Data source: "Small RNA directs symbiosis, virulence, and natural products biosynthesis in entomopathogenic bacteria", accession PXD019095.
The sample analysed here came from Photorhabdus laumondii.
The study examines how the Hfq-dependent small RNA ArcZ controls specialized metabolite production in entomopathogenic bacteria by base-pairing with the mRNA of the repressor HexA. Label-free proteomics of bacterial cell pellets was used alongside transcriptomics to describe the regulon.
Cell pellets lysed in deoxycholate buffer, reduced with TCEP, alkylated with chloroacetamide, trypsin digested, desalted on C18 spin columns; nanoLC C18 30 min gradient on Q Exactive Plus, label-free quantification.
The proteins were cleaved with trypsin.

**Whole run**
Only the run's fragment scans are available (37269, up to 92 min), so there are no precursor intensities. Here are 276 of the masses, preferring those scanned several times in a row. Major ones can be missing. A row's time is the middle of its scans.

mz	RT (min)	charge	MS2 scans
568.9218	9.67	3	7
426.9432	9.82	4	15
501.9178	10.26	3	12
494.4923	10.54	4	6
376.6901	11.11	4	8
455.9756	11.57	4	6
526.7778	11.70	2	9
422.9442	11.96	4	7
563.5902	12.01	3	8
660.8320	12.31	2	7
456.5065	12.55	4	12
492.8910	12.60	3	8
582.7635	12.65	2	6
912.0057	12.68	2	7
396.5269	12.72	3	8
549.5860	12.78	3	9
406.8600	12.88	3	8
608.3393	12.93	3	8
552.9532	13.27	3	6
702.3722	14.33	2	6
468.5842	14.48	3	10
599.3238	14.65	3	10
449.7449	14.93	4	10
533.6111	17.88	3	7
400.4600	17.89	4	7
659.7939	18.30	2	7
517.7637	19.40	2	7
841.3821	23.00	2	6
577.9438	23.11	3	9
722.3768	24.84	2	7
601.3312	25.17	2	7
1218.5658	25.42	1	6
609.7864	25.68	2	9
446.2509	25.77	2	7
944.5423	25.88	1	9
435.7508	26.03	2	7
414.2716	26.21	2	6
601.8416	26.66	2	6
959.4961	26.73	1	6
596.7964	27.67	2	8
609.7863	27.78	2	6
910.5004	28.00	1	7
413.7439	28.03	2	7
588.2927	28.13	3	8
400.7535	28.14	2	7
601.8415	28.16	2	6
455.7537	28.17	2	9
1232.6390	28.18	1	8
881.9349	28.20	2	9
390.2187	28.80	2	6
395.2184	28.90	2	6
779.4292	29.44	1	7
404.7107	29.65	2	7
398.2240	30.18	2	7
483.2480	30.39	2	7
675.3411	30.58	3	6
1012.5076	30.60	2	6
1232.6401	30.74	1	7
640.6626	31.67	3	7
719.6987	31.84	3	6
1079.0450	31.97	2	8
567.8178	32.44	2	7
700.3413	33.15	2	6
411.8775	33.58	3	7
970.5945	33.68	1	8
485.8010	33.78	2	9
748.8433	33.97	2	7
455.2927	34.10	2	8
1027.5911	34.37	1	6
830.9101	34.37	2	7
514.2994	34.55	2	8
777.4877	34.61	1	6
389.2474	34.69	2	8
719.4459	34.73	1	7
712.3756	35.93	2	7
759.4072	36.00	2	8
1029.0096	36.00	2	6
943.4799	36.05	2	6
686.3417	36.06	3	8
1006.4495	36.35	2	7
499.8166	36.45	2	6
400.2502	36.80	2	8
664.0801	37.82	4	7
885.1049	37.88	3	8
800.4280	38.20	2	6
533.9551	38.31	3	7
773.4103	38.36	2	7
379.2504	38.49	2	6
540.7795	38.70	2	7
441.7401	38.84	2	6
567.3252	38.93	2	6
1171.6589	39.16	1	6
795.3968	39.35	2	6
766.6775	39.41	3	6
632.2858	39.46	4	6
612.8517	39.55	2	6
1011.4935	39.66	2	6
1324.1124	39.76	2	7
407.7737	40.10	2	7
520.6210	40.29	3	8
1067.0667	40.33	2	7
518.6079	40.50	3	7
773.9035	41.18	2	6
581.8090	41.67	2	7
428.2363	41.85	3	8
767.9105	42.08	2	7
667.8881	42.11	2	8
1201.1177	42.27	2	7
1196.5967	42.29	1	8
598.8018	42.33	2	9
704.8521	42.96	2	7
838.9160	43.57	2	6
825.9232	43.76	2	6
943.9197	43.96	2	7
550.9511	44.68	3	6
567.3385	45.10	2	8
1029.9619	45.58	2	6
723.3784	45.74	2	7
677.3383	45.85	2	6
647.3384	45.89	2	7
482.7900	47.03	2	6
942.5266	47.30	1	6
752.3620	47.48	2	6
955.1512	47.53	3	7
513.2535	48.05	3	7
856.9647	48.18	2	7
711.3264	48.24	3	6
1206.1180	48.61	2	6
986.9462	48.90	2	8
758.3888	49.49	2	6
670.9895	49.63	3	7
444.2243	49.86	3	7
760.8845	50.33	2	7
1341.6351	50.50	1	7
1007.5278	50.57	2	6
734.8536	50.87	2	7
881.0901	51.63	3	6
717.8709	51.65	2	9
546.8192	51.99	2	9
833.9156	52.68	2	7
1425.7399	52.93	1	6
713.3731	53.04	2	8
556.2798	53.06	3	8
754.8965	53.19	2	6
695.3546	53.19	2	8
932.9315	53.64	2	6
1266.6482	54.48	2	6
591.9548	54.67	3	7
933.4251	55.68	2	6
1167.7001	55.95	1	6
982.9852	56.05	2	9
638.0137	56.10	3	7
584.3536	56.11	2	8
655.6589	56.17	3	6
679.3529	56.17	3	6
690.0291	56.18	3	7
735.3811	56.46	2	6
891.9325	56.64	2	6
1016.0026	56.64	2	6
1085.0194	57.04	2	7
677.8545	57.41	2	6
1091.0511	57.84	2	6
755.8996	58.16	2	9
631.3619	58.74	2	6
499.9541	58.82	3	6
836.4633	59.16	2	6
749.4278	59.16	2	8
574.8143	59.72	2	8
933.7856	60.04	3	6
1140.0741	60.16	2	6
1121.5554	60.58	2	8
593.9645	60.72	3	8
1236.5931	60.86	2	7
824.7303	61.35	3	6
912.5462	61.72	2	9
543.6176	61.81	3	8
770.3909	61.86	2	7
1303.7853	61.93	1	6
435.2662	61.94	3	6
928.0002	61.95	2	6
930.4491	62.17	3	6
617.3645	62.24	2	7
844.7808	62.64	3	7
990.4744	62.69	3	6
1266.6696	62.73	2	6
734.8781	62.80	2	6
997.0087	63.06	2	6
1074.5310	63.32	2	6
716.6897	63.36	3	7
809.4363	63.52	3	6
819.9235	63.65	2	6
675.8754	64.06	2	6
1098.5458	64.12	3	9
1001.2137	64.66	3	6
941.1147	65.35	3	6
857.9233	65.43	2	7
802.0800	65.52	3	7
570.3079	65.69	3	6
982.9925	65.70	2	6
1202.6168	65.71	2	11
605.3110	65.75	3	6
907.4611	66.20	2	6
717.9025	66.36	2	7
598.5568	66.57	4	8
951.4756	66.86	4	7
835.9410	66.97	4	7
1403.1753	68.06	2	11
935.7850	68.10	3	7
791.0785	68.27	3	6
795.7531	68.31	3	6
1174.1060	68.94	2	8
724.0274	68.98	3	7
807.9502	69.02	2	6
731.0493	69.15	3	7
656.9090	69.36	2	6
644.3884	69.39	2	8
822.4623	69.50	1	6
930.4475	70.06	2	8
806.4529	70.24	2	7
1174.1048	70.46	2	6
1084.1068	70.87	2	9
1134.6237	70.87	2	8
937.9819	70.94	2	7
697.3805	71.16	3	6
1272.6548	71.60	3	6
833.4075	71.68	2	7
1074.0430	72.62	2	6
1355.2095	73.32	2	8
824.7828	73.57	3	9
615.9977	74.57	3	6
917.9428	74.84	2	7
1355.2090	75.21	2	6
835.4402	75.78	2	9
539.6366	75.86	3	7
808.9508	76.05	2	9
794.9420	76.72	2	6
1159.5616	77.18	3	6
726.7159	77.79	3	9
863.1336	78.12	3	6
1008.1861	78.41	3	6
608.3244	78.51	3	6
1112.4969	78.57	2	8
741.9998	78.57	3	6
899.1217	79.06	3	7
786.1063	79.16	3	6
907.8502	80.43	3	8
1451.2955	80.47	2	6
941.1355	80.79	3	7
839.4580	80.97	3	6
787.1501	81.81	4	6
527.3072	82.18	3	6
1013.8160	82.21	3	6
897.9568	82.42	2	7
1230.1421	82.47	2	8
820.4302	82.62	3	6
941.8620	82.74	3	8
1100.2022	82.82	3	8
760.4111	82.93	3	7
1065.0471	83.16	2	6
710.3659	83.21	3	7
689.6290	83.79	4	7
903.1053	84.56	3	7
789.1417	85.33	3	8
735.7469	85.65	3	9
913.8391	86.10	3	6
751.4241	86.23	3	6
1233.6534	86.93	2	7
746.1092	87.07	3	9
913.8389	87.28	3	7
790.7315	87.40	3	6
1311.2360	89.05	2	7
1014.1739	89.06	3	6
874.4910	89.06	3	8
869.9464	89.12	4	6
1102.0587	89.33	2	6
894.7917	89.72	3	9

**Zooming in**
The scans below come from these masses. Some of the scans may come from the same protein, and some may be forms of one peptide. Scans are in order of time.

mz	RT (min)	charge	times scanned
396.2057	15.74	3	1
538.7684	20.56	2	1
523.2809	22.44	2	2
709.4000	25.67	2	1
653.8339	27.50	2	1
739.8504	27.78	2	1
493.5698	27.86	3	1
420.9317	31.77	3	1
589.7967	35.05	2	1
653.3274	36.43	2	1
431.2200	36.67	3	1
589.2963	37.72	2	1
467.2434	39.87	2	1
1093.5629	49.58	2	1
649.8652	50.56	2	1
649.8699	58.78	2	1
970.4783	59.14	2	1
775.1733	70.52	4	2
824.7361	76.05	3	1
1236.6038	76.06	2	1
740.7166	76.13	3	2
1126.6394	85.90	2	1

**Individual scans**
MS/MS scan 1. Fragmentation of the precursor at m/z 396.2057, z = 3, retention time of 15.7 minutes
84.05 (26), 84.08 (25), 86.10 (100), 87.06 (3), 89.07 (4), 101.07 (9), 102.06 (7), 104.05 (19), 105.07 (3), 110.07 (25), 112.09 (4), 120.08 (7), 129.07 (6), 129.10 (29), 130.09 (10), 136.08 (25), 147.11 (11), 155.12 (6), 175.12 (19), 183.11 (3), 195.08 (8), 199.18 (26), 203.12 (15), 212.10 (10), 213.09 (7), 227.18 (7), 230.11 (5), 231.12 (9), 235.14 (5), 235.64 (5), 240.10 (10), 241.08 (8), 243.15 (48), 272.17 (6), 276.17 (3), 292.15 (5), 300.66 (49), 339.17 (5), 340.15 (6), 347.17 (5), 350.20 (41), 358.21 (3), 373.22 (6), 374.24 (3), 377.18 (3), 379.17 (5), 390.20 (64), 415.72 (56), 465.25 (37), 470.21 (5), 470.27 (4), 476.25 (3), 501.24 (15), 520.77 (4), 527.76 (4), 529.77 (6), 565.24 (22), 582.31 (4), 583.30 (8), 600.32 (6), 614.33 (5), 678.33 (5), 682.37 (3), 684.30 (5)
Interpreted peaks:
175.12,y_1
272.17,y_2
243.15,y_4 2+
600.32,y_5
300.66,y_5 2+
350.20,y_6 2+
415.72,y_7 2+
465.25,y_8 2+
529.77,y_9 2+
583.30,y_5-NH3
292.15,y_5-NH3 2+
682.37,y_6-NH3
520.77,y_9-H2O 2+
240.10,b_2-H2O
241.08,b_2-NH3
339.17,b_3-H2O
340.15,b_3-NH3
470.21,b_4-H2O
684.30,b_6-H2O
101.07,a_1
230.11,a_2
390.20,prec-H2O 3+
203.12,int. VM-CO
231.12,int. VM
84.05,Imm-E-H2O
102.06,Imm-E
104.05,Imm-M
112.09,Imm-R-NH3
Leading candidate: QEVMVN[Deamidated]GRPR (highly likely, 90%)
Protein: ATP-binding protein Uup (uup, A0A6L9JEI4)

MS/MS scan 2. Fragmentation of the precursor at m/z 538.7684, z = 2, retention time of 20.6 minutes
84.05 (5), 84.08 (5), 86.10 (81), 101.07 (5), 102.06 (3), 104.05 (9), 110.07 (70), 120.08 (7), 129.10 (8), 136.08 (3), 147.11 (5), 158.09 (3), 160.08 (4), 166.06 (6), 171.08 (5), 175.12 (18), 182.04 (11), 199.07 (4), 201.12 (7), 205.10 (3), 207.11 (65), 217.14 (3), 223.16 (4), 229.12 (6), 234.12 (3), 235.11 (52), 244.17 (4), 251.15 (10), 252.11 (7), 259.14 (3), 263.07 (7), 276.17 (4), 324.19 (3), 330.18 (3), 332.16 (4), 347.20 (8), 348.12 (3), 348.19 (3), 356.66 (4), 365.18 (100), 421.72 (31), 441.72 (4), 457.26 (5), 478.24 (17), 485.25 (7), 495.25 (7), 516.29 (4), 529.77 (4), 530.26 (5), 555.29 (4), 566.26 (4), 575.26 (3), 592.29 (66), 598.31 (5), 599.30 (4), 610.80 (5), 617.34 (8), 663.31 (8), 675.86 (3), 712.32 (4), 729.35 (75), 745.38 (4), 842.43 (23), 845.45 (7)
Interpreted peaks:
175.12,y_1
276.17,y_2
347.20,y_3
478.24,y_4
592.29,y_5
729.35,y_6
365.18,y_6 2+
842.43,y_7
421.72,y_7 2+
495.25,y_8 2+
235.11,b_2
348.19,b_3
485.25,b_4
599.30,b_5
158.09,y_1-NH3
259.14,y_2-NH3
575.26,y_5-NH3
330.18,b_3-H2O
234.12,b_4-H2O 2+
712.32,b_6-H2O
356.66,b_6-H2O 2+
207.11,a_2
457.26,a_4
529.77,prec-H2O 2+
530.26,prec-NH3 2+
223.16,int. IH-CO
251.15,int. IH
252.11,int. HN
86.10,Imm-L/I
104.05,Imm-M
110.07,Imm-H
120.08,Imm-F
Leading candidate: SFIHNMATR (almost certain, 99%)
Protein: ATP-binding protein Uup (uup, A0A6L9JEI4)
Probably mixed in: MTDLTAAAQR [z=2] - b_3 348.12, y_5 516.29, y_6 617.34, y_8 845.45

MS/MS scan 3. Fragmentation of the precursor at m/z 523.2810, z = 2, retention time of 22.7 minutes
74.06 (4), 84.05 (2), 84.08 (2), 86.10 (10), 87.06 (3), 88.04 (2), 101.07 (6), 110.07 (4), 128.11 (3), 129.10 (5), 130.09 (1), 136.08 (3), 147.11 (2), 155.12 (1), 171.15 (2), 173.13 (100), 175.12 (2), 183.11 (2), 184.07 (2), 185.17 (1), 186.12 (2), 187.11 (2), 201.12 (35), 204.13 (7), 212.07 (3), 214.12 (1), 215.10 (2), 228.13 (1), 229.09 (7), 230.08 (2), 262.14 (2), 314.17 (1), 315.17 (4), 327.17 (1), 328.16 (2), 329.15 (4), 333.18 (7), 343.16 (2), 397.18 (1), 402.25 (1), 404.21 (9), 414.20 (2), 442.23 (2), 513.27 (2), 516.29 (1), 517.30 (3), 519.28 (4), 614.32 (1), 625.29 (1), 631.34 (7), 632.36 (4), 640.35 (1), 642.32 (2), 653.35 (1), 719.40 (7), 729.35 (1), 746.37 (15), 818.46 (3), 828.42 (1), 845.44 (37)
Interpreted peaks:
147.11,y_1
204.13,y_2
333.18,y_3
404.21,y_4
517.30,y_5
631.34,y_6
746.37,y_7
845.44,y_8
201.12,b_2
129.10,y_1-H2O
130.09,y_1-NH3
186.12,y_2-H2O
187.11,y_2-NH3
315.17,y_3-H2O
614.32,y_6-NH3
729.35,y_7-NH3
183.11,b_2-H2O
74.06,a_1
173.13,a_2
215.10,int. VD
228.13,int. NL
230.08,int. DN
314.17,int. VVD
329.15,int. VDN
343.16,int. DNL
414.20,int. DNLA
442.23,int. VDNL
84.05,Imm-E-H2O
84.08,Imm-K-NH3
86.10,Imm-L/I
87.06,Imm-N
88.04,Imm-D
Leading candidate: TVVDNLAEGK (almost certain, 99%)
Protein: ATP-binding protein Uup (uup, A0A6L9JEI4)

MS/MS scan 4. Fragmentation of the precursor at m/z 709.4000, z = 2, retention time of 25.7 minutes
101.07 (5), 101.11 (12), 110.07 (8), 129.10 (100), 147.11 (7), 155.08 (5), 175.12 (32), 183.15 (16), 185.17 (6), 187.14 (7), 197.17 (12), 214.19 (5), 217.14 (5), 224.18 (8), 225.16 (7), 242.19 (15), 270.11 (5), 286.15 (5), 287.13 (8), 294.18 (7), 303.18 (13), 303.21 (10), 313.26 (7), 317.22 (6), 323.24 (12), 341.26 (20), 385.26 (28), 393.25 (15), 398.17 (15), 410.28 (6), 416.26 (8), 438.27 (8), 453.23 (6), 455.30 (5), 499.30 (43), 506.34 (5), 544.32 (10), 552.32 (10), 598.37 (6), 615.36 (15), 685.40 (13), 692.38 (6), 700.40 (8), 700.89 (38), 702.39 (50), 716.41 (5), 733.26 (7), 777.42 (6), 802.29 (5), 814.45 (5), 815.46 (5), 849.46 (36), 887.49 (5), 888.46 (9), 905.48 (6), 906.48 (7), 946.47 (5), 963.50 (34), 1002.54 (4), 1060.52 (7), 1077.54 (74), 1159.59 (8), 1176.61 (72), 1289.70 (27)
Interpreted peaks:
175.12,y_1
303.18,y_2
416.26,y_3
544.32,y_4
615.36,y_5
702.39,y_6
849.46,y_7
963.50,y_8
1077.54,y_9
1176.61,y_10
1289.70,y_11
242.19,b_2
341.26,b_3
455.30,b_4
716.41,b_6
1002.54,b_9
286.15,y_2-NH3
946.47,y_8-NH3
1060.52,y_9-NH3
1159.59,y_10-NH3
224.18,b_2-H2O
225.16,b_2-NH3
323.24,b_3-H2O
438.27,b_4-NH3
552.32,b_5-NH3
101.11,a_1
214.19,a_2
313.26,a_3
700.40,prec-H2O 2+
700.89,prec-NH3 2+
287.13,int. SAQ
101.07,Imm-Q
Leading candidate: KLVNNFSAQIQR (almost certain, 99%)
Protein: ATP-binding protein Uup (uup, A0A6L9JEI4)

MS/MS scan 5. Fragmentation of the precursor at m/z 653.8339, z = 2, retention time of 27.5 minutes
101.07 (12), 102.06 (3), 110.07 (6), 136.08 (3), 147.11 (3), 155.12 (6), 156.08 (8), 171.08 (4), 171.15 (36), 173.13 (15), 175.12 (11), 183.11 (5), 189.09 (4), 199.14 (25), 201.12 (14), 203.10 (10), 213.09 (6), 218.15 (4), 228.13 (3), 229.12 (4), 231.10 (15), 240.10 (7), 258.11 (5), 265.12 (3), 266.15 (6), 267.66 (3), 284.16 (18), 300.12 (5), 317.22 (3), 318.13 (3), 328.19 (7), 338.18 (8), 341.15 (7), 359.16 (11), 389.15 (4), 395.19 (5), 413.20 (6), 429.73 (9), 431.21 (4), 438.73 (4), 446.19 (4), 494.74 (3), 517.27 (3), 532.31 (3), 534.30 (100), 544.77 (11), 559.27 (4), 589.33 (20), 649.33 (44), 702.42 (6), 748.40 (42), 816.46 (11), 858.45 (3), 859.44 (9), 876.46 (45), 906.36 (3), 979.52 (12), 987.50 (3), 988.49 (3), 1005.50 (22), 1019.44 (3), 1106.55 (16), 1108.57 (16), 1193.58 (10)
Interpreted peaks:
175.12,y_1
338.18,y_2
534.30,y_4
649.33,y_5
748.40,y_6
876.46,y_7
438.73,y_7 2+
1005.50,y_8
1106.55,y_9
1193.58,y_10
201.12,b_2
431.21,b_4
559.27,b_5
517.27,y_4-NH3
858.45,y_7-H2O
859.44,y_7-NH3
429.73,y_7-H2O 2+
987.50,y_8-H2O
494.74,y_8-NH3 2+
544.77,y_9-H2O 2+
183.11,b_2-H2O
284.16,b_3-H2O
413.20,b_4-H2O
173.13,a_2
171.08,int. ST-H2O
189.09,int. ST
203.10,int. TE-CO
213.09,int. DP
228.13,int. QV
231.10,int. TE
240.10,int. EQ-H2O
258.11,int. EQ
300.12,int. STE-H2O
318.13,int. STE
341.15,int. TEQ-H2O
359.16,int. TEQ
446.19,int. STEQ
101.07,Imm-Q
102.06,Imm-E
136.08,Imm-Y
988.49,y_8-H2O M+1
Leading candidate: LSTEQVDPVYR (almost certain, 99%)
Protein: Glycerol-3-phosphate transporter (glpT, A0A6L9JQI5)

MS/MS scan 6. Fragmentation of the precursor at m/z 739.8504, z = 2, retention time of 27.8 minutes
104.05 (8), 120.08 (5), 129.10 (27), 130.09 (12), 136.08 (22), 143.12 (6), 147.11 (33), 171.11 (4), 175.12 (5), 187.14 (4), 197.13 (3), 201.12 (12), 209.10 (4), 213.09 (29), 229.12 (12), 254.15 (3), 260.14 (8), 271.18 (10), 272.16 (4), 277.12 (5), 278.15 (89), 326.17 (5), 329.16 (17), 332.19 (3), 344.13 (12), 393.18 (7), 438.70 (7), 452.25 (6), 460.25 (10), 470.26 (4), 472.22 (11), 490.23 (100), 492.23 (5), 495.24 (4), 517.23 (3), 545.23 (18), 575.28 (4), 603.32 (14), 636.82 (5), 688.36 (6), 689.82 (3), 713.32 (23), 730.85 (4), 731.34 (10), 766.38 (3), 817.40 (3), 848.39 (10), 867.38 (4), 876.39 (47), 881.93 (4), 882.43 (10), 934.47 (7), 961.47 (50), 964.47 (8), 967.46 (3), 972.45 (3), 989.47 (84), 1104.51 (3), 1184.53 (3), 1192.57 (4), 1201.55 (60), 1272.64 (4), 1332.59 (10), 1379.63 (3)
Interpreted peaks:
147.11,y_1
278.15,y_2
393.18,y_3
490.23,y_4
603.32,y_5
766.38,y_6
934.47,y_8
329.16,b_3
545.23,b_5
713.32,b_7
876.39,b_8
438.70,b_8 2+
989.47,b_9
495.24,b_9 2+
1201.55,b_11
1332.59,b_12
129.10,y_1-H2O
130.09,y_1-NH3
260.14,y_2-H2O
472.22,y_4-H2O
972.45,b_9-NH3
1184.53,b_11-NH3
517.23,a_5
848.39,a_8
961.47,a_9
730.85,prec-H2O 2+
731.34,prec-NH3 2+
213.09,int. PD
326.17,int. LPD
344.13,int. PDM
104.05,Imm-M
136.08,Imm-Y
Leading candidate: RGDSEPAYLPDMK (almost certain, 99%)
Protein: Cell division topological specificity factor (minE, Q7N524)

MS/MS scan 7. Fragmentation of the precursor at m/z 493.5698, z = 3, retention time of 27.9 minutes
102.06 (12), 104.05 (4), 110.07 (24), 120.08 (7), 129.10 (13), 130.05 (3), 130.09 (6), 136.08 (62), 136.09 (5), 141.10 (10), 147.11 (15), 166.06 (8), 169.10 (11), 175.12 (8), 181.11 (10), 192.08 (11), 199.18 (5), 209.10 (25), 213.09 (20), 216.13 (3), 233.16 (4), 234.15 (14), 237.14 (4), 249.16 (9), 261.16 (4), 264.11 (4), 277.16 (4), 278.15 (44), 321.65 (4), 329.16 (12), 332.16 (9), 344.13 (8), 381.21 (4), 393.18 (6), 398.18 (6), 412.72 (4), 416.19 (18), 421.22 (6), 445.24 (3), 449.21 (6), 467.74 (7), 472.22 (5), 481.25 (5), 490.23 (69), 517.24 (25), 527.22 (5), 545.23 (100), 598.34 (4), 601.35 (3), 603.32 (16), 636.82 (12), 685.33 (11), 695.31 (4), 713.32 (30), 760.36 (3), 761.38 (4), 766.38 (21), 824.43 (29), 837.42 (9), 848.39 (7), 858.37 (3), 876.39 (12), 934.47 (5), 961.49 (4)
Same neutral mass as scan 6, in a different charge state and at about the same time. Recurring here: scan 6's b_8, y_1, y_2, y_3, y_4, y_5, y_6 and y_8.
Interpreted peaks:
147.11,y_1
278.15,y_2
393.18,y_3
490.23,y_4
603.32,y_5
766.38,y_6
837.42,y_7
934.47,y_8
467.74,y_8 2+
329.16,b_3
416.19,b_4
545.23,b_5
321.65,b_6 2+
713.32,b_7
876.39,b_8
129.10,y_1-H2O
130.09,y_1-NH3
472.22,y_4-H2O
398.18,b_4-H2O
527.22,b_5-H2O
264.11,b_5-H2O 2+
695.31,b_7-H2O
858.37,b_8-H2O
517.24,a_5
685.33,a_7
848.39,a_8
141.10,int. PA-CO
169.10,int. PA
213.09,int. PD
249.16,int. YL-CO
277.16,int. YL
332.16,int. PAY
344.13,int. PDM
445.24,int. PAYL
102.06,Imm-E
104.05,Imm-M
136.08,Imm-Y
Leading candidate: RGDSEPAYLPDMK (almost certain, 99%)
Protein: Cell division topological specificity factor (minE, Q7N524)

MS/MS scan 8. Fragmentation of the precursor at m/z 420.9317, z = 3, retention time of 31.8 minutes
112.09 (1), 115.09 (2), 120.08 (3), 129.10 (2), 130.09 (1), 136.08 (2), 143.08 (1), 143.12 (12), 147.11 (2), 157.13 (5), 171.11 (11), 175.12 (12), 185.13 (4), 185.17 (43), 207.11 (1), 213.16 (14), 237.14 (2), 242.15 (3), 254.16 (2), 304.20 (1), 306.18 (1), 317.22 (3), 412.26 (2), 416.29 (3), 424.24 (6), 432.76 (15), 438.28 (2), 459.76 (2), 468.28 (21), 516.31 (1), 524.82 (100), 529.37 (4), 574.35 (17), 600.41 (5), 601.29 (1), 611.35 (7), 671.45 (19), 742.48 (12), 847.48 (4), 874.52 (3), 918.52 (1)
Interpreted peaks:
175.12,y_1
611.35,y_5
306.18,y_5 2+
432.76,y_7 2+
468.28,y_8 2+
524.82,y_9 2+
574.35,y_10 2+
213.16,b_2
847.48,y_7-NH3
424.24,y_7-NH3 2+
918.52,y_8-NH3
459.76,y_8-NH3 2+
516.31,y_9-NH3 2+
185.17,a_2
157.13,int. IA-CO
185.13,int. IA
254.16,int. PR
438.28,int. IAPR
112.09,Imm-R-NH3
Leading candidate: LVIAPRPPIER (almost certain, 99%)
Protein: dCTP deaminase (dcd, Q7N6J3)
Probably mixed in: VAAAIVGLK [z=2] - y_1 147.11, b_2 171.11, b_3 242.15, y_3 317.22, y_4 416.29, y_5 529.37, y_6 600.41, y_7 671.45, y_8 742.48

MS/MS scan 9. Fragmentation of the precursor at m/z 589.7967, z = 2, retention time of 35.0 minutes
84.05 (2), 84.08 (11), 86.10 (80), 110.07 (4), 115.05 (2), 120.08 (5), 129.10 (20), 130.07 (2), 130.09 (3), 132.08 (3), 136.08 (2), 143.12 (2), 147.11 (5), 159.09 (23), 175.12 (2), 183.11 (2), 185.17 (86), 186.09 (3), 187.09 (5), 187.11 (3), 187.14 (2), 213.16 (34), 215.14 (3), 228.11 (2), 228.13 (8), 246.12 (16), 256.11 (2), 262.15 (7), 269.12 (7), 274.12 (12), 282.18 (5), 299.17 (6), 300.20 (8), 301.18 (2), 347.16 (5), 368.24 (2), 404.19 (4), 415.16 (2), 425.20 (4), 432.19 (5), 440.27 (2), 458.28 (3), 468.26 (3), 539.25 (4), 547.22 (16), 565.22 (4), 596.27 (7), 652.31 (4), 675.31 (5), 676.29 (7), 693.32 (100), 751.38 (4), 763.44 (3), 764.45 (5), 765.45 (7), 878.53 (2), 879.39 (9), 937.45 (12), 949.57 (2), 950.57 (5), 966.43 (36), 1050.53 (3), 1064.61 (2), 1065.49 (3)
Interpreted peaks:
147.11,y_1
425.20,y_3
539.25,y_4
596.27,y_5
693.32,y_6
347.16,y_6 2+
879.39,y_7
966.43,y_8
1065.49,y_9
213.16,b_2
129.10,y_1-H2O
130.09,y_1-NH3
675.31,y_6-H2O
676.29,y_6-NH3
282.18,b_3-H2O
468.26,b_4-H2O
185.17,a_2
187.11,int. VS
246.12,int. SW-CO
256.11,int. SW-H2O
269.12,int. PGN
274.12,int. SW
432.19,int. PGNY
547.22,int. PGNYD
84.08,Imm-K-NH3
86.10,Imm-L/I
136.08,Imm-Y
159.09,Imm-W
Leading candidate: LVSWPGNYDK (almost certain, 99%)
Protein: ATP-binding protein Uup (uup, A0A6L9JEI4)
Probably mixed in: KIWVFQDSR [z=2] - y_1 175.12, y_2 262.15, y_5 652.31, y_6 751.38, y_7 937.45, y_8 1050.53

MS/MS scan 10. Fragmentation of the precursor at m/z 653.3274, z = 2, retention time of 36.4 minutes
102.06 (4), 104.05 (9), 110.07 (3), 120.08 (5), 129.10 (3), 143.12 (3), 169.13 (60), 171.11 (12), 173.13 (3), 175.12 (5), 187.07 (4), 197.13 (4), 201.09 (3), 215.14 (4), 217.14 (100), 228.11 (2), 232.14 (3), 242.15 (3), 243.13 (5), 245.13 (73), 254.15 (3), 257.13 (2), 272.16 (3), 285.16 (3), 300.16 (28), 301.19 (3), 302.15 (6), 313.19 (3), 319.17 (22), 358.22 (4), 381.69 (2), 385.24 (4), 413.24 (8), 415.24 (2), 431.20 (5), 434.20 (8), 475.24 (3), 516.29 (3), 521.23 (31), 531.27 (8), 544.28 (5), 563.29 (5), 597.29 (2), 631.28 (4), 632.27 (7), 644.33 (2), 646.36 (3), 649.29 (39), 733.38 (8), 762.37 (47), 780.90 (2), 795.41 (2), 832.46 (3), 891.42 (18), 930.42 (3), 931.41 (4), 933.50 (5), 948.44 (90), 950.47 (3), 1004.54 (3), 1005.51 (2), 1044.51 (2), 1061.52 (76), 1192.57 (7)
Interpreted peaks:
175.12,y_1
232.14,y_2
319.17,y_3
434.20,y_4
521.23,y_5
649.29,y_6
762.37,y_7
381.69,y_7 2+
891.42,y_8
948.44,y_9
1061.52,y_10
531.27,y_10 2+
1192.57,y_11
245.13,b_2
358.22,b_3
415.24,b_4
544.28,b_5
631.28,y_6-H2O
632.27,y_6-NH3
930.42,y_9-H2O
931.41,y_9-NH3
217.14,a_2
516.29,a_5
143.12,int. LG-CO
171.11,int. LG
187.07,int. GE
215.14,int. EL-CO
242.15,int. LQ
243.13,int. EL
300.16,int. LGE
302.15,int. MLG
413.24,int. LGEL
431.20,int. MLGE
102.06,Imm-E
104.05,Imm-M
Leading candidate: LMLGELQSDSGR (almost certain, 99%)
Protein: ATP-binding protein Uup (uup, A0A6L9JEI4)

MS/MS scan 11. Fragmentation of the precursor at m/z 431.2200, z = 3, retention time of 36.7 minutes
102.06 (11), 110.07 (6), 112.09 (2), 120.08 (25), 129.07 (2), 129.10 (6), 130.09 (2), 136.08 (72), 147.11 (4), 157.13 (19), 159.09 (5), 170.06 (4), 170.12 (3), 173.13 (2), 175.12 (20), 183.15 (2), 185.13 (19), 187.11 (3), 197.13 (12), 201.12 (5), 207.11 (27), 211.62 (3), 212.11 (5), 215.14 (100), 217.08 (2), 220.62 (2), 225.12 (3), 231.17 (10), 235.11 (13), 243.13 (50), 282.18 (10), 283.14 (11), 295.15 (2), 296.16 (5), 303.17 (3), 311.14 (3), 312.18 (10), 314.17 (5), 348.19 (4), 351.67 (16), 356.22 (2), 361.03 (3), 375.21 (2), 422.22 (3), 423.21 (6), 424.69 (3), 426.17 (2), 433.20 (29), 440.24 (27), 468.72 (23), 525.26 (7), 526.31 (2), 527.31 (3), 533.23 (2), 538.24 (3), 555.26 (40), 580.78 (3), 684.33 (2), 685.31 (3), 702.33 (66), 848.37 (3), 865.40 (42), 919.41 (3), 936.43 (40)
Interpreted peaks:
175.12,y_1
312.18,y_2
440.24,y_3
220.62,y_3 2+
555.26,y_4
702.33,y_5
351.67,y_5 2+
865.40,y_6
433.20,y_6 2+
936.43,y_7
468.72,y_7 2+
525.26,y_8 2+
243.13,b_2
356.22,b_3
295.15,y_2-NH3
422.22,y_3-H2O
423.21,y_3-NH3
212.11,y_3-NH3 2+
538.24,y_4-NH3
684.33,y_5-H2O
685.31,y_5-NH3
848.37,y_6-NH3
424.69,y_6-NH3 2+
919.41,y_7-NH3
580.78,y_9-H2O 2+
225.12,b_2-H2O
215.14,a_2
157.13,int. IA-CO
185.13,int. IA
207.11,int. AY-CO
235.11,int. AY
283.14,int. YF-CO
296.16,int. EIA-H2O
311.14,int. YF
314.17,int. EIA
348.19,int. IAY
426.17,int. YFD
102.06,Imm-E
110.07,Imm-H
112.09,Imm-R-NH3
120.08,Imm-F
136.08,Imm-Y
Leading candidate: LEIAYFDQHR (almost certain, 99%)
Protein: ATP-binding protein Uup (uup, A0A6L9JEI4)

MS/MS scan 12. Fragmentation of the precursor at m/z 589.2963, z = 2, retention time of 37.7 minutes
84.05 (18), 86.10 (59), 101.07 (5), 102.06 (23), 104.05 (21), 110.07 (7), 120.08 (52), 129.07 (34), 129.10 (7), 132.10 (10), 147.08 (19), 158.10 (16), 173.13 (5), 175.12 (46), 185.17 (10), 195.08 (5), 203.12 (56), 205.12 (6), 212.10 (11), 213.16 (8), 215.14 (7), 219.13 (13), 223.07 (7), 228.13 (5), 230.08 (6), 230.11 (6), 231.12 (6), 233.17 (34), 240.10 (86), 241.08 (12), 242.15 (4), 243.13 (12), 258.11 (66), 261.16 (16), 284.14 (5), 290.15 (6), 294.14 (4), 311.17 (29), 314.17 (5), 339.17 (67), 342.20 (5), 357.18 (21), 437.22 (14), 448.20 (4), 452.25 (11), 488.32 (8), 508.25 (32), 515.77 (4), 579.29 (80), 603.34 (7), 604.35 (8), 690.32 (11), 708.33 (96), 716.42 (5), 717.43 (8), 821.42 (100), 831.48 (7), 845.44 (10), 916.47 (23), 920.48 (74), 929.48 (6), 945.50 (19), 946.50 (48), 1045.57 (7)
Interpreted peaks:
175.12,y_1
290.15,y_2
437.22,y_3
508.25,y_4
579.29,y_5
708.33,y_6
821.42,y_7
920.48,y_8
258.11,b_2
357.18,b_3
690.32,y_6-H2O
515.77,y_9-H2O 2+
240.10,b_2-H2O
241.08,b_2-NH3
339.17,b_3-H2O
452.25,b_4-H2O
102.06,a_1
230.11,a_2
185.17,int. VL-CO
213.16,int. VL
215.14,int. LE-CO
228.13,int. QV
243.13,int. LE
314.17,int. LEA
342.20,int. VLE
84.05,Imm-E-H2O
86.10,Imm-L/I
101.07,Imm-Q
120.08,Imm-F
Leading candidate: EQVLEAAFDR (almost certain, 99%)
Protein: ATP-binding protein Uup (uup, A0A6L9JEI4)

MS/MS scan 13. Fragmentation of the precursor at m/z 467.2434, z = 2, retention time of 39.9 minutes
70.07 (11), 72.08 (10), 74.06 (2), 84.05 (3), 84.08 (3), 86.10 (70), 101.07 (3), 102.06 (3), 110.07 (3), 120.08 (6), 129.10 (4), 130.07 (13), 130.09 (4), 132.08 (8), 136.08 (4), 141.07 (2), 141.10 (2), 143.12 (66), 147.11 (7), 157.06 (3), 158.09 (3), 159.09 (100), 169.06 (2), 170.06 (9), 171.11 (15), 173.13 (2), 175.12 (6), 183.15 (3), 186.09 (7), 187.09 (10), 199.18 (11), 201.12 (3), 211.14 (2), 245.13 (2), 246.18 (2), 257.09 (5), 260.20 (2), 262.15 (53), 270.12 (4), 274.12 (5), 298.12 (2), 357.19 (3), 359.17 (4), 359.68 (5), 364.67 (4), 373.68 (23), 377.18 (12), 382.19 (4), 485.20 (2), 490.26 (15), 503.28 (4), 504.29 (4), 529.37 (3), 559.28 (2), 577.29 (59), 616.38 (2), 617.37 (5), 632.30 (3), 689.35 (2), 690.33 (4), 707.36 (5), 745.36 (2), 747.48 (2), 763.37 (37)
Interpreted peaks:
175.12,y_1
262.15,y_2
377.18,y_3
490.26,y_4
577.29,y_5
763.37,y_6
382.19,y_6 2+
171.11,b_2
158.09,y_1-NH3
245.13,y_2-NH3
359.17,y_3-H2O
559.28,y_5-H2O
745.36,y_6-H2O
373.68,y_6-NH3 2+
143.12,a_2
173.13,int. SL-CO
201.12,int. SL
274.12,int. WS
86.10,Imm-L/I
159.09,Imm-W
Leading candidate: GLWSLDSR (almost certain, 99%)
Protein: ATP-binding protein Uup (uup, A0A6L9JEI4)

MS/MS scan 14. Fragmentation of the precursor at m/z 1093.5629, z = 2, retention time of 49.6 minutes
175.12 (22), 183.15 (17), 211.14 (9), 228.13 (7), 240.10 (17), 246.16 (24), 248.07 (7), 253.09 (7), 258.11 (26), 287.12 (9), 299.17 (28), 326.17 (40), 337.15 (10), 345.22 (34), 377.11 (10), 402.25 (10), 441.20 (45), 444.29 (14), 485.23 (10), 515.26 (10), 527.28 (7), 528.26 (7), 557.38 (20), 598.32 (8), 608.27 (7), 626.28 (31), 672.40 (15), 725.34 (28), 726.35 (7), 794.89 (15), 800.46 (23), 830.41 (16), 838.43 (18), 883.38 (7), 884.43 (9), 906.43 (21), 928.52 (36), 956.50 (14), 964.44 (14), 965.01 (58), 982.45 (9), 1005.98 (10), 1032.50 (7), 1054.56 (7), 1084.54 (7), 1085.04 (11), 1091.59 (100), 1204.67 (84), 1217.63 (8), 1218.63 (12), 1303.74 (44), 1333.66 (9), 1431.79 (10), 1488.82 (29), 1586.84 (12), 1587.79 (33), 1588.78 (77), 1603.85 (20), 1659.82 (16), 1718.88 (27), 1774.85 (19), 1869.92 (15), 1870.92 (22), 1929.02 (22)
Interpreted peaks:
175.12,y_1
246.16,y_2
345.22,y_3
444.29,y_4
557.38,y_5
672.40,y_6
800.46,y_7
928.52,y_8
1091.59,y_9
1204.67,y_10
1303.74,y_11
1431.79,y_12
1488.82,y_13
1603.85,y_14
1718.88,y_15
1929.02,y_17
965.01,y_17 2+
258.11,b_2
883.38,b_8
982.45,b_9
956.50,y_17-NH3 2+
240.10,b_2-H2O
337.15,b_3-H2O
964.44,b_9-H2O
1085.04,prec-NH3 2+
183.15,int. PL-CO
211.14,int. PL
228.13,int. QV
326.17,int. PLD
441.20,int. PLDD
485.23,int. QQDL
626.28,int. PLDDGQ
Leading candidate: EQPLDDGQVIYQQDLVVAR (almost certain, 99%)
Protein: ATP-binding protein Uup (uup, A0A6L9JEI4)
Probably mixed in: LGQIDAPSADYESISHVLNR [z=2] - b_3 299.17, y_3 402.25, b_5 527.28, b_6 598.32, y_9 1054.56, y_10 1217.63, y_14 1587.79

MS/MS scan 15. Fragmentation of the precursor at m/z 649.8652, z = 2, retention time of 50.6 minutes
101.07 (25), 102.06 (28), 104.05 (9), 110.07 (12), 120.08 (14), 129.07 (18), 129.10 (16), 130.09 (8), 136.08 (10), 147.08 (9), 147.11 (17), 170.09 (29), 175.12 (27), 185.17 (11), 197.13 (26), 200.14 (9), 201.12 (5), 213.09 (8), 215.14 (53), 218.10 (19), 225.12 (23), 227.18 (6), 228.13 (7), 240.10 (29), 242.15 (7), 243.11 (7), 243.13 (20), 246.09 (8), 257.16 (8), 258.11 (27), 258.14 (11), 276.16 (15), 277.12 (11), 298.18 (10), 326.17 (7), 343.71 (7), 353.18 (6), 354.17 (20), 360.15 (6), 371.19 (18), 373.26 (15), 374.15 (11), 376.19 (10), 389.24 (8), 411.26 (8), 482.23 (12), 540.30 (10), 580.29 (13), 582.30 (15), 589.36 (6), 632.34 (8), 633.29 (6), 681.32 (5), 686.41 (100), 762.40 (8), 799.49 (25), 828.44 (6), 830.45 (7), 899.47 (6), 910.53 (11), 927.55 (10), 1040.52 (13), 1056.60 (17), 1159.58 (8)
Interpreted peaks:
147.11,y_1
276.16,y_2
389.24,y_3
589.36,y_5
686.41,y_6
343.71,y_6 2+
799.49,y_7
927.55,y_8
1056.60,y_9
243.13,b_2
129.10,y_1-H2O
130.09,y_1-NH3
258.14,y_2-H2O
910.53,y_8-NH3
225.12,b_2-H2O
354.17,b_3-H2O
482.23,b_4-H2O
102.06,a_1
215.14,a_2
201.12,int. SL
227.18,int. LL
240.10,int. EQ-H2O
242.15,int. QL
258.11,int. EQ
298.18,int. LPS
353.18,int. LEQ-H2O
371.19,int. LEQ
411.26,int. LPSL
540.30,int. PSLLE
101.07,Imm-Q
Leading candidate: ELEQLPSLLEK (almost certain, 99%)
Protein: ATP-binding protein Uup (uup, A0A6L9JEI4)

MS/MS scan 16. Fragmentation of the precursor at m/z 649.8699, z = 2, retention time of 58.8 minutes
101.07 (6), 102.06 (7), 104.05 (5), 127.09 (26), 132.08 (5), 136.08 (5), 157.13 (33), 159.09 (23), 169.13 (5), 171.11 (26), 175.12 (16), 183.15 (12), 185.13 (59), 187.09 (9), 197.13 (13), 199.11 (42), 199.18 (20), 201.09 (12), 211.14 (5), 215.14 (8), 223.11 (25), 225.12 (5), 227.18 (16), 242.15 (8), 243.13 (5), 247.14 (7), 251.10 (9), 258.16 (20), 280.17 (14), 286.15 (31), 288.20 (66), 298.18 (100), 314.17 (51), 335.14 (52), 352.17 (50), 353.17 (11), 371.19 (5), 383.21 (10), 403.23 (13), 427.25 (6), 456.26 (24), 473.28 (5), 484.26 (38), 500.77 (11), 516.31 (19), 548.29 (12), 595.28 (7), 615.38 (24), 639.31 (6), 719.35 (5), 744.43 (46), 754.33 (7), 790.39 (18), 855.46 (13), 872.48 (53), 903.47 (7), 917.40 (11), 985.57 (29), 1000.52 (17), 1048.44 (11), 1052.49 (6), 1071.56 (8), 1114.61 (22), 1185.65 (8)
Interpreted peaks:
175.12,y_1
288.20,y_2
403.23,y_3
516.31,y_4
615.38,y_5
744.43,y_6
872.48,y_7
985.57,y_8
1114.61,y_9
1185.65,y_10
185.13,b_2
314.17,b_3
427.25,b_4
855.46,y_7-NH3
157.13,a_2
371.19,int. ELQ
101.07,Imm-Q
102.06,Imm-E
Leading candidate: LAELQEVLDIR (almost certain, 99%)
Protein: ATP-binding protein Uup (uup, A0A6L9JEI4)

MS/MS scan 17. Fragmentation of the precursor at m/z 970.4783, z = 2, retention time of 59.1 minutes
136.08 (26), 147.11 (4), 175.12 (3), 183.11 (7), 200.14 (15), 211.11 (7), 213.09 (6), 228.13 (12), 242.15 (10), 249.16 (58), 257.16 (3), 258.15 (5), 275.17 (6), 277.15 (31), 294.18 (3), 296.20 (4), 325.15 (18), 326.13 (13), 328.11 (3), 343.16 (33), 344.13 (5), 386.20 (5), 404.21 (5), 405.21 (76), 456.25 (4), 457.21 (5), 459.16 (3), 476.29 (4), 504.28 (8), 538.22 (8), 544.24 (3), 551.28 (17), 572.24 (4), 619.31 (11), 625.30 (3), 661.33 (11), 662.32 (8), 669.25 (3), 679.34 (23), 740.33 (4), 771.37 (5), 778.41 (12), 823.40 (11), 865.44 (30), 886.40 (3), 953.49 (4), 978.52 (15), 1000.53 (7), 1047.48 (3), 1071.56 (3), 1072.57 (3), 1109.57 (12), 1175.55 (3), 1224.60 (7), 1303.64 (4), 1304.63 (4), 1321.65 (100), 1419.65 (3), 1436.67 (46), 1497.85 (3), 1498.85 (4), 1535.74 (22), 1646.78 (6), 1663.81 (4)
Interpreted peaks:
147.11,y_1
275.17,y_2
404.21,y_3
551.28,y_4
679.34,y_5
778.41,y_6
865.44,y_7
978.52,y_8
1109.57,y_9
1224.60,y_10
1321.65,y_11
661.33,y_11 2+
1436.67,y_12
1535.74,y_13
1663.81,y_14
277.15,b_2
405.21,b_3
504.28,b_4
619.31,b_5
257.16,y_2-H2O
258.15,y_2-NH3
386.20,y_3-H2O
662.32,y_5-NH3
1303.64,y_11-H2O
1304.63,y_11-NH3
1419.65,y_12-NH3
1646.78,y_14-NH3
823.40,y_14-H2O 2+
249.16,a_2
476.29,a_4
200.14,int. QV-CO
213.09,int. DP
228.13,int. QV
242.15,int. IQ
328.11,int. DPD
343.16,int. QVD
344.13,int. PDM
456.25,int. IQVD
457.21,int. PDML
459.16,int. DPDM
544.24,int. PDMLS
136.08,Imm-Y
Leading candidate: YIQVDPDMLSVQFEQK (almost certain, 99%)
Protein: Cell division topological specificity factor (minE, Q7N524)

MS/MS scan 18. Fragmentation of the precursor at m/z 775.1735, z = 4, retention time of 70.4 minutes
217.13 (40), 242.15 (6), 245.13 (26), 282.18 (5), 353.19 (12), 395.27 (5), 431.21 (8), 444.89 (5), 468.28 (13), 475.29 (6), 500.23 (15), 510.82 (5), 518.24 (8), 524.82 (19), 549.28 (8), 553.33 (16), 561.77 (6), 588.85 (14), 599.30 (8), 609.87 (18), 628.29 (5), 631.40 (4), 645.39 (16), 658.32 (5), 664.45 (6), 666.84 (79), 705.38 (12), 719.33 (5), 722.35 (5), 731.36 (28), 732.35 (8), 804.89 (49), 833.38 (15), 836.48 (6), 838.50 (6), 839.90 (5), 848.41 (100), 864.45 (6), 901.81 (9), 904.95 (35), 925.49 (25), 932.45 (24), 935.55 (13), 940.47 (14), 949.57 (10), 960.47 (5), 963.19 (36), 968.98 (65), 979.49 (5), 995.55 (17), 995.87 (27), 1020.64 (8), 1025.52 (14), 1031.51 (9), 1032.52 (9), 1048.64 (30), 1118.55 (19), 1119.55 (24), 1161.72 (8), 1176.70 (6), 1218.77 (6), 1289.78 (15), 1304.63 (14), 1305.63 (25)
Interpreted peaks:
549.28,y_4
705.38,y_5
353.19,y_5 2+
561.77,y_10 2+
666.84,y_12 2+
444.89,y_12 3+
731.36,y_13 2+
804.89,y_14 2+
848.41,y_15 2+
904.95,y_16 2+
940.47,y_17 2+
968.98,y_18 2+
1025.52,y_19 2+
901.81,y_25 3+
925.49,y_26 3+
963.19,y_27 3+
395.27,b_4
664.45,b_6
949.57,b_9
475.29,b_9 2+
1048.64,b_10
524.82,b_10 2+
1161.72,b_11
609.87,b_12 2+
1289.78,b_13
645.39,b_13 2+
960.47,y_8-H2O
658.32,y_12-NH3 2+
722.35,y_13-H2O 2+
839.90,y_15-NH3 2+
1020.64,a_10
242.15,int. IGA
282.18,int. PLA
Leading candidate: LPLALRPGMVIGALSFEPLSGSADRPYNR (almost certain, 99%)
Protein: dCTP deaminase (dcd, Q7N6J3)

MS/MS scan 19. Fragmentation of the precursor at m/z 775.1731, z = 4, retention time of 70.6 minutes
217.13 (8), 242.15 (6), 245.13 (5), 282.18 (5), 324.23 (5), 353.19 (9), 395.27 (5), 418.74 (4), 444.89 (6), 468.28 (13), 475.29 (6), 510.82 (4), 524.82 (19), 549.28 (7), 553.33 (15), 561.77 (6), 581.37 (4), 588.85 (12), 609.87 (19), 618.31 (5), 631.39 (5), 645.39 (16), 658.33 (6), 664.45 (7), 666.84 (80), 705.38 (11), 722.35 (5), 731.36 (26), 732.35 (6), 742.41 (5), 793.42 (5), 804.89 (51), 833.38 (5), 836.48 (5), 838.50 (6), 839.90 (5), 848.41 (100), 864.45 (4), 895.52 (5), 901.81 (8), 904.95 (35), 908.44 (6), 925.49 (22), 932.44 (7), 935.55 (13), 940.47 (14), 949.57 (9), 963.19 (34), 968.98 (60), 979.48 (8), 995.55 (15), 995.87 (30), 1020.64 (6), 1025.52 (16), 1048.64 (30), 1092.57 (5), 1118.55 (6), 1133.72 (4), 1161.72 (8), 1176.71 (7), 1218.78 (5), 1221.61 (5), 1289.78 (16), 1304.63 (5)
Same precursor as scan 18 and at about the same time. Recurring here: scan 18's y_15 2+, y_16 2+, y_17 2+, y_18 2+, y_19 2+, y_25 3+, y_26 3+ and y_27 3+.
Interpreted peaks:
549.28,y_4
705.38,y_5
353.19,y_5 2+
561.77,y_10 2+
618.31,y_11 2+
666.84,y_12 2+
444.89,y_12 3+
731.36,y_13 2+
804.89,y_14 2+
848.41,y_15 2+
904.95,y_16 2+
940.47,y_17 2+
968.98,y_18 2+
1025.52,y_19 2+
901.81,y_25 3+
925.49,y_26 3+
963.19,y_27 3+
324.23,b_3
395.27,b_4
664.45,b_6
949.57,b_9
475.29,b_9 2+
1048.64,b_10
524.82,b_10 2+
1161.72,b_11
581.37,b_11 2+
609.87,b_12 2+
1289.78,b_13
645.39,b_13 2+
658.33,y_12-NH3 2+
722.35,y_13-H2O 2+
839.90,y_15-NH3 2+
1020.64,a_10
1133.72,a_11
242.15,int. IGA
282.18,int. PLA
Leading candidate: LPLALRPGMVIGALSFEPLSGSADRPYNR (almost certain, 99%)
Protein: dCTP deaminase (dcd, Q7N6J3)

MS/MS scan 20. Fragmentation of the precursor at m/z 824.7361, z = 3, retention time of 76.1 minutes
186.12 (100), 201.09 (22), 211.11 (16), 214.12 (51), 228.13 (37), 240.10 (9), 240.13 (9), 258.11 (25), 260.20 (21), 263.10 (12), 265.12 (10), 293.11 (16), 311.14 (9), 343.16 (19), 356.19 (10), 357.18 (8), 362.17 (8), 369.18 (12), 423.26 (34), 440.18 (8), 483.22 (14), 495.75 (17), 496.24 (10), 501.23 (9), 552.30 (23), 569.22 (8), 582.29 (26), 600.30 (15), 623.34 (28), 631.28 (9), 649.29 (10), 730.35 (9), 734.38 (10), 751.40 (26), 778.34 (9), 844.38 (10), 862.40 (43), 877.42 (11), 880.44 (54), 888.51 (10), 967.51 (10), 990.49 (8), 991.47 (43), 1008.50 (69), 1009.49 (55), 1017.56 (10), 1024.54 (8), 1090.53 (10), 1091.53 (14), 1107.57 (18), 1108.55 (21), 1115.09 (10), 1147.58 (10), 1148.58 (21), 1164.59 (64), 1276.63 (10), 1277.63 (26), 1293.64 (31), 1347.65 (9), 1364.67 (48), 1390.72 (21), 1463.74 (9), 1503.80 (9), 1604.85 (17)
Interpreted peaks:
260.20,y_2
423.26,y_3
552.30,y_4
623.34,y_5
751.40,y_6
880.44,y_7
1008.50,y_8
1107.57,y_9
1164.59,y_10
1293.64,y_11
1364.67,y_12
1463.74,y_13
214.12,b_2
343.16,b_3
501.23,b_5
600.30,b_6
862.40,b_8
734.38,y_6-NH3
990.49,y_8-H2O
495.75,y_8-H2O 2+
496.24,y_8-NH3 2+
483.22,b_5-H2O
582.29,b_6-H2O
730.35,b_7-NH3
844.38,b_8-H2O
1090.53,b_10-H2O
186.12,a_2
201.09,int. AE
228.13,int. VQ
240.10,int. QE-H2O
258.11,int. QE
263.10,int. FD
265.12,int. EY-CO
293.11,int. EY
357.18,int. VQE
362.17,int. VFD
1009.49,y_8 M+1
Leading candidate: NVEGTVFDFVAEGVQEQAEYIK (almost certain, 99%)
Protein: ATP-binding protein Uup (uup, A0A6L9JEI4)

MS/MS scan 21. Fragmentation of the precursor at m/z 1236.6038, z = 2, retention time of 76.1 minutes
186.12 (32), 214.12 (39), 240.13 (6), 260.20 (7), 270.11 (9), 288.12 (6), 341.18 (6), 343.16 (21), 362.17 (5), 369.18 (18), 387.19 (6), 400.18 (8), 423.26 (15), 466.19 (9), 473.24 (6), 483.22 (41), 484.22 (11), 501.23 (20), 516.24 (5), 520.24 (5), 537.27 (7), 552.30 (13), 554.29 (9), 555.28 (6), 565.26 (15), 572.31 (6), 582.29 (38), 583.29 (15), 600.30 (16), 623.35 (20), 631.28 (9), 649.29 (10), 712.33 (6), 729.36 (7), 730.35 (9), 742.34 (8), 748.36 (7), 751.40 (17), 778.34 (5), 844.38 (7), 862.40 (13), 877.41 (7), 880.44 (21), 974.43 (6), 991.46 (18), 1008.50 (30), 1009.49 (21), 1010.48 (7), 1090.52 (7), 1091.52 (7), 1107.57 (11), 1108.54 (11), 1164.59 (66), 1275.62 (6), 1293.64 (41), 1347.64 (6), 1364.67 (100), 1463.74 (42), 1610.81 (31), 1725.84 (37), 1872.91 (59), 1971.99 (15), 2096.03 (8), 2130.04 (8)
The same neutral mass as scan 20, in a different charge state and at about the same time. Recurring here: scan 20's y_6, y_7, y_8, y_9, y_10, y_11, y_12 and y_13.
Interpreted peaks:
260.20,y_2
423.26,y_3
552.30,y_4
623.35,y_5
751.40,y_6
880.44,y_7
1008.50,y_8
1107.57,y_9
1164.59,y_10
1293.64,y_11
1364.67,y_12
1463.74,y_13
1610.81,y_14
1725.84,y_15
1872.91,y_16
1971.99,y_17
2130.04,y_19
214.12,b_2
343.16,b_3
400.18,b_4
501.23,b_5
600.30,b_6
862.40,b_8
1108.54,b_10
1275.62,y_11-H2O
483.22,b_5-H2O
582.29,b_6-H2O
729.36,b_7-H2O
730.35,b_7-NH3
844.38,b_8-H2O
991.46,b_9-H2O
1090.52,b_10-H2O
186.12,a_2
473.24,a_5
572.31,a_6
270.11,int. EGT-H2O
288.12,int. EGT
362.17,int. VFD
387.19,int. VEGT
484.22,b_5-H2O M+1
583.29,b_6-H2O M+1
1009.49,y_8 M+1
1010.48,y_8 M+2
1091.52,b_10-H2O M+1
Leading candidate: NVEGTVFDFVAEGVQEQAEYIK (almost certain, 99%)
Protein: ATP-binding protein Uup (uup, A0A6L9JEI4)

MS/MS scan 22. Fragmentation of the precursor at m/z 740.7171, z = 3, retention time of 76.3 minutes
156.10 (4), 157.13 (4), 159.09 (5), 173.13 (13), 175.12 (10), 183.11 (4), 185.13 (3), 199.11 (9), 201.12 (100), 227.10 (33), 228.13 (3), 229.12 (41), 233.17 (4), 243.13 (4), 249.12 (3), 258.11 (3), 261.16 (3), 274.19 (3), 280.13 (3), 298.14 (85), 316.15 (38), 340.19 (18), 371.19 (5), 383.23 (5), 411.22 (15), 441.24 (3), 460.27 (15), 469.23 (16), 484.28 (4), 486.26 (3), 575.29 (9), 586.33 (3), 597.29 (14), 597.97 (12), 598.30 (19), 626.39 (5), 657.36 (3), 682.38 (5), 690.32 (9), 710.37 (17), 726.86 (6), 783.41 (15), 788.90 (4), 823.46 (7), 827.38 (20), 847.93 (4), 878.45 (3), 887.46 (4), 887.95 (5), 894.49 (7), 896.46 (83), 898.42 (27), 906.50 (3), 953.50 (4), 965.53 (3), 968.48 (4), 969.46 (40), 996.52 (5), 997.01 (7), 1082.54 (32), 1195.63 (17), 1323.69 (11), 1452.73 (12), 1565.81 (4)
Interpreted peaks: nothing assigned
Leading candidate: none found

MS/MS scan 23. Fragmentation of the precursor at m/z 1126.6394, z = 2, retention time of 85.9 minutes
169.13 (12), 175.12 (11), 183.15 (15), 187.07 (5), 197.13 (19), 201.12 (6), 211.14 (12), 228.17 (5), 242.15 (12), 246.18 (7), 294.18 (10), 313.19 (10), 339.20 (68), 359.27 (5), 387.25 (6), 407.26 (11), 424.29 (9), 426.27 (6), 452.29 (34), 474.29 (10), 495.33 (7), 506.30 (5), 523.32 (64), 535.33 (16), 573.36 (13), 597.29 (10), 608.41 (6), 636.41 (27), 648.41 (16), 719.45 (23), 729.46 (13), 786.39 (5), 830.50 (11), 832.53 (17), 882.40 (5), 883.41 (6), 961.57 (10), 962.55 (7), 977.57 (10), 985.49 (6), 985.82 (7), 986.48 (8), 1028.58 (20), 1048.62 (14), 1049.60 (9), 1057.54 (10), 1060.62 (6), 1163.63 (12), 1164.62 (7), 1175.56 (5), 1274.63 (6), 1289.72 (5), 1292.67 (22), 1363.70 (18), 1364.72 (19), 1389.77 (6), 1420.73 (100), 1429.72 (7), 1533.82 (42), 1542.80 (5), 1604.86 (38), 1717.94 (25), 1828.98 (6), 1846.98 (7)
Interpreted peaks: nothing assigned
Leading candidate: no confident match

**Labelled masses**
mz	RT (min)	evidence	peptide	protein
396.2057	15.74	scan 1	QEVMVN[Deamidated]GRPR	uup
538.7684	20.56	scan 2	SFIHNMATR	uup
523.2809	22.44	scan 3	TVVDNLAEGK	uup
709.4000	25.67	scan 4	KLVNNFSAQIQR	uup
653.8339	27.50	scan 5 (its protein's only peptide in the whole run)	LSTEQVDPVYR	glpT (rests on one peptide)
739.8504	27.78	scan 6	RGDSEPAYLPDMK	minE
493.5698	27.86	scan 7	RGDSEPAYLPDMK	minE
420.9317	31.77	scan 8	LVIAPRPPIER	dcd
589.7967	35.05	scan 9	LVSWPGNYDK	uup
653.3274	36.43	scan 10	LMLGELQSDSGR	uup
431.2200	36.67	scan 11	LEIAYFDQHR	uup
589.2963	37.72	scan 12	EQVLEAAFDR	uup
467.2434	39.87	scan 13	GLWSLDSR	uup
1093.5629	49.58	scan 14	EQPLDDGQVIYQQDLVVAR	uup
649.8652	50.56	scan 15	ELEQLPSLLEK	uup
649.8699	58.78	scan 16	LAELQEVLDIR	uup
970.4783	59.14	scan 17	YIQVDPDMLSVQFEQK	minE
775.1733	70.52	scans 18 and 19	LPLALRPGMVIGALSFEPLSGSADRPYNR	dcd
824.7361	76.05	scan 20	NVEGTVFDFVAEGVQEQAEYIK	uup
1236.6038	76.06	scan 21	NVEGTVFDFVAEGVQEQAEYIK	uup
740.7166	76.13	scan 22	not assigned	-
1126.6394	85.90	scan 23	not assigned	-

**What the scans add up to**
- Scans 1, 2, 3, 4, 9, 10, 11, 12, 13, 14, 15, 16, 20 and 21: 13 peptides of ATP-binding protein Uup (uup, A0A6L9JEI4). These scans cover residues 52-70, 78-99, 120-138, 214-222, 231-240, 333-344, 364-375, 382-391, 399-418, 571-581 and 617-626 of its 636 residues.
- Scans 6, 7 and 17: 2 peptides of Cell division topological specificity factor (minE, Q7N524). These scans cover residues 31-43 and 53-68 of its 89 residues.
- Scans 8, 18 and 19: 2 peptides of dCTP deaminase (dcd, Q7N6J3). These scans cover residues 17-27 and 145-173 of its 193 residues.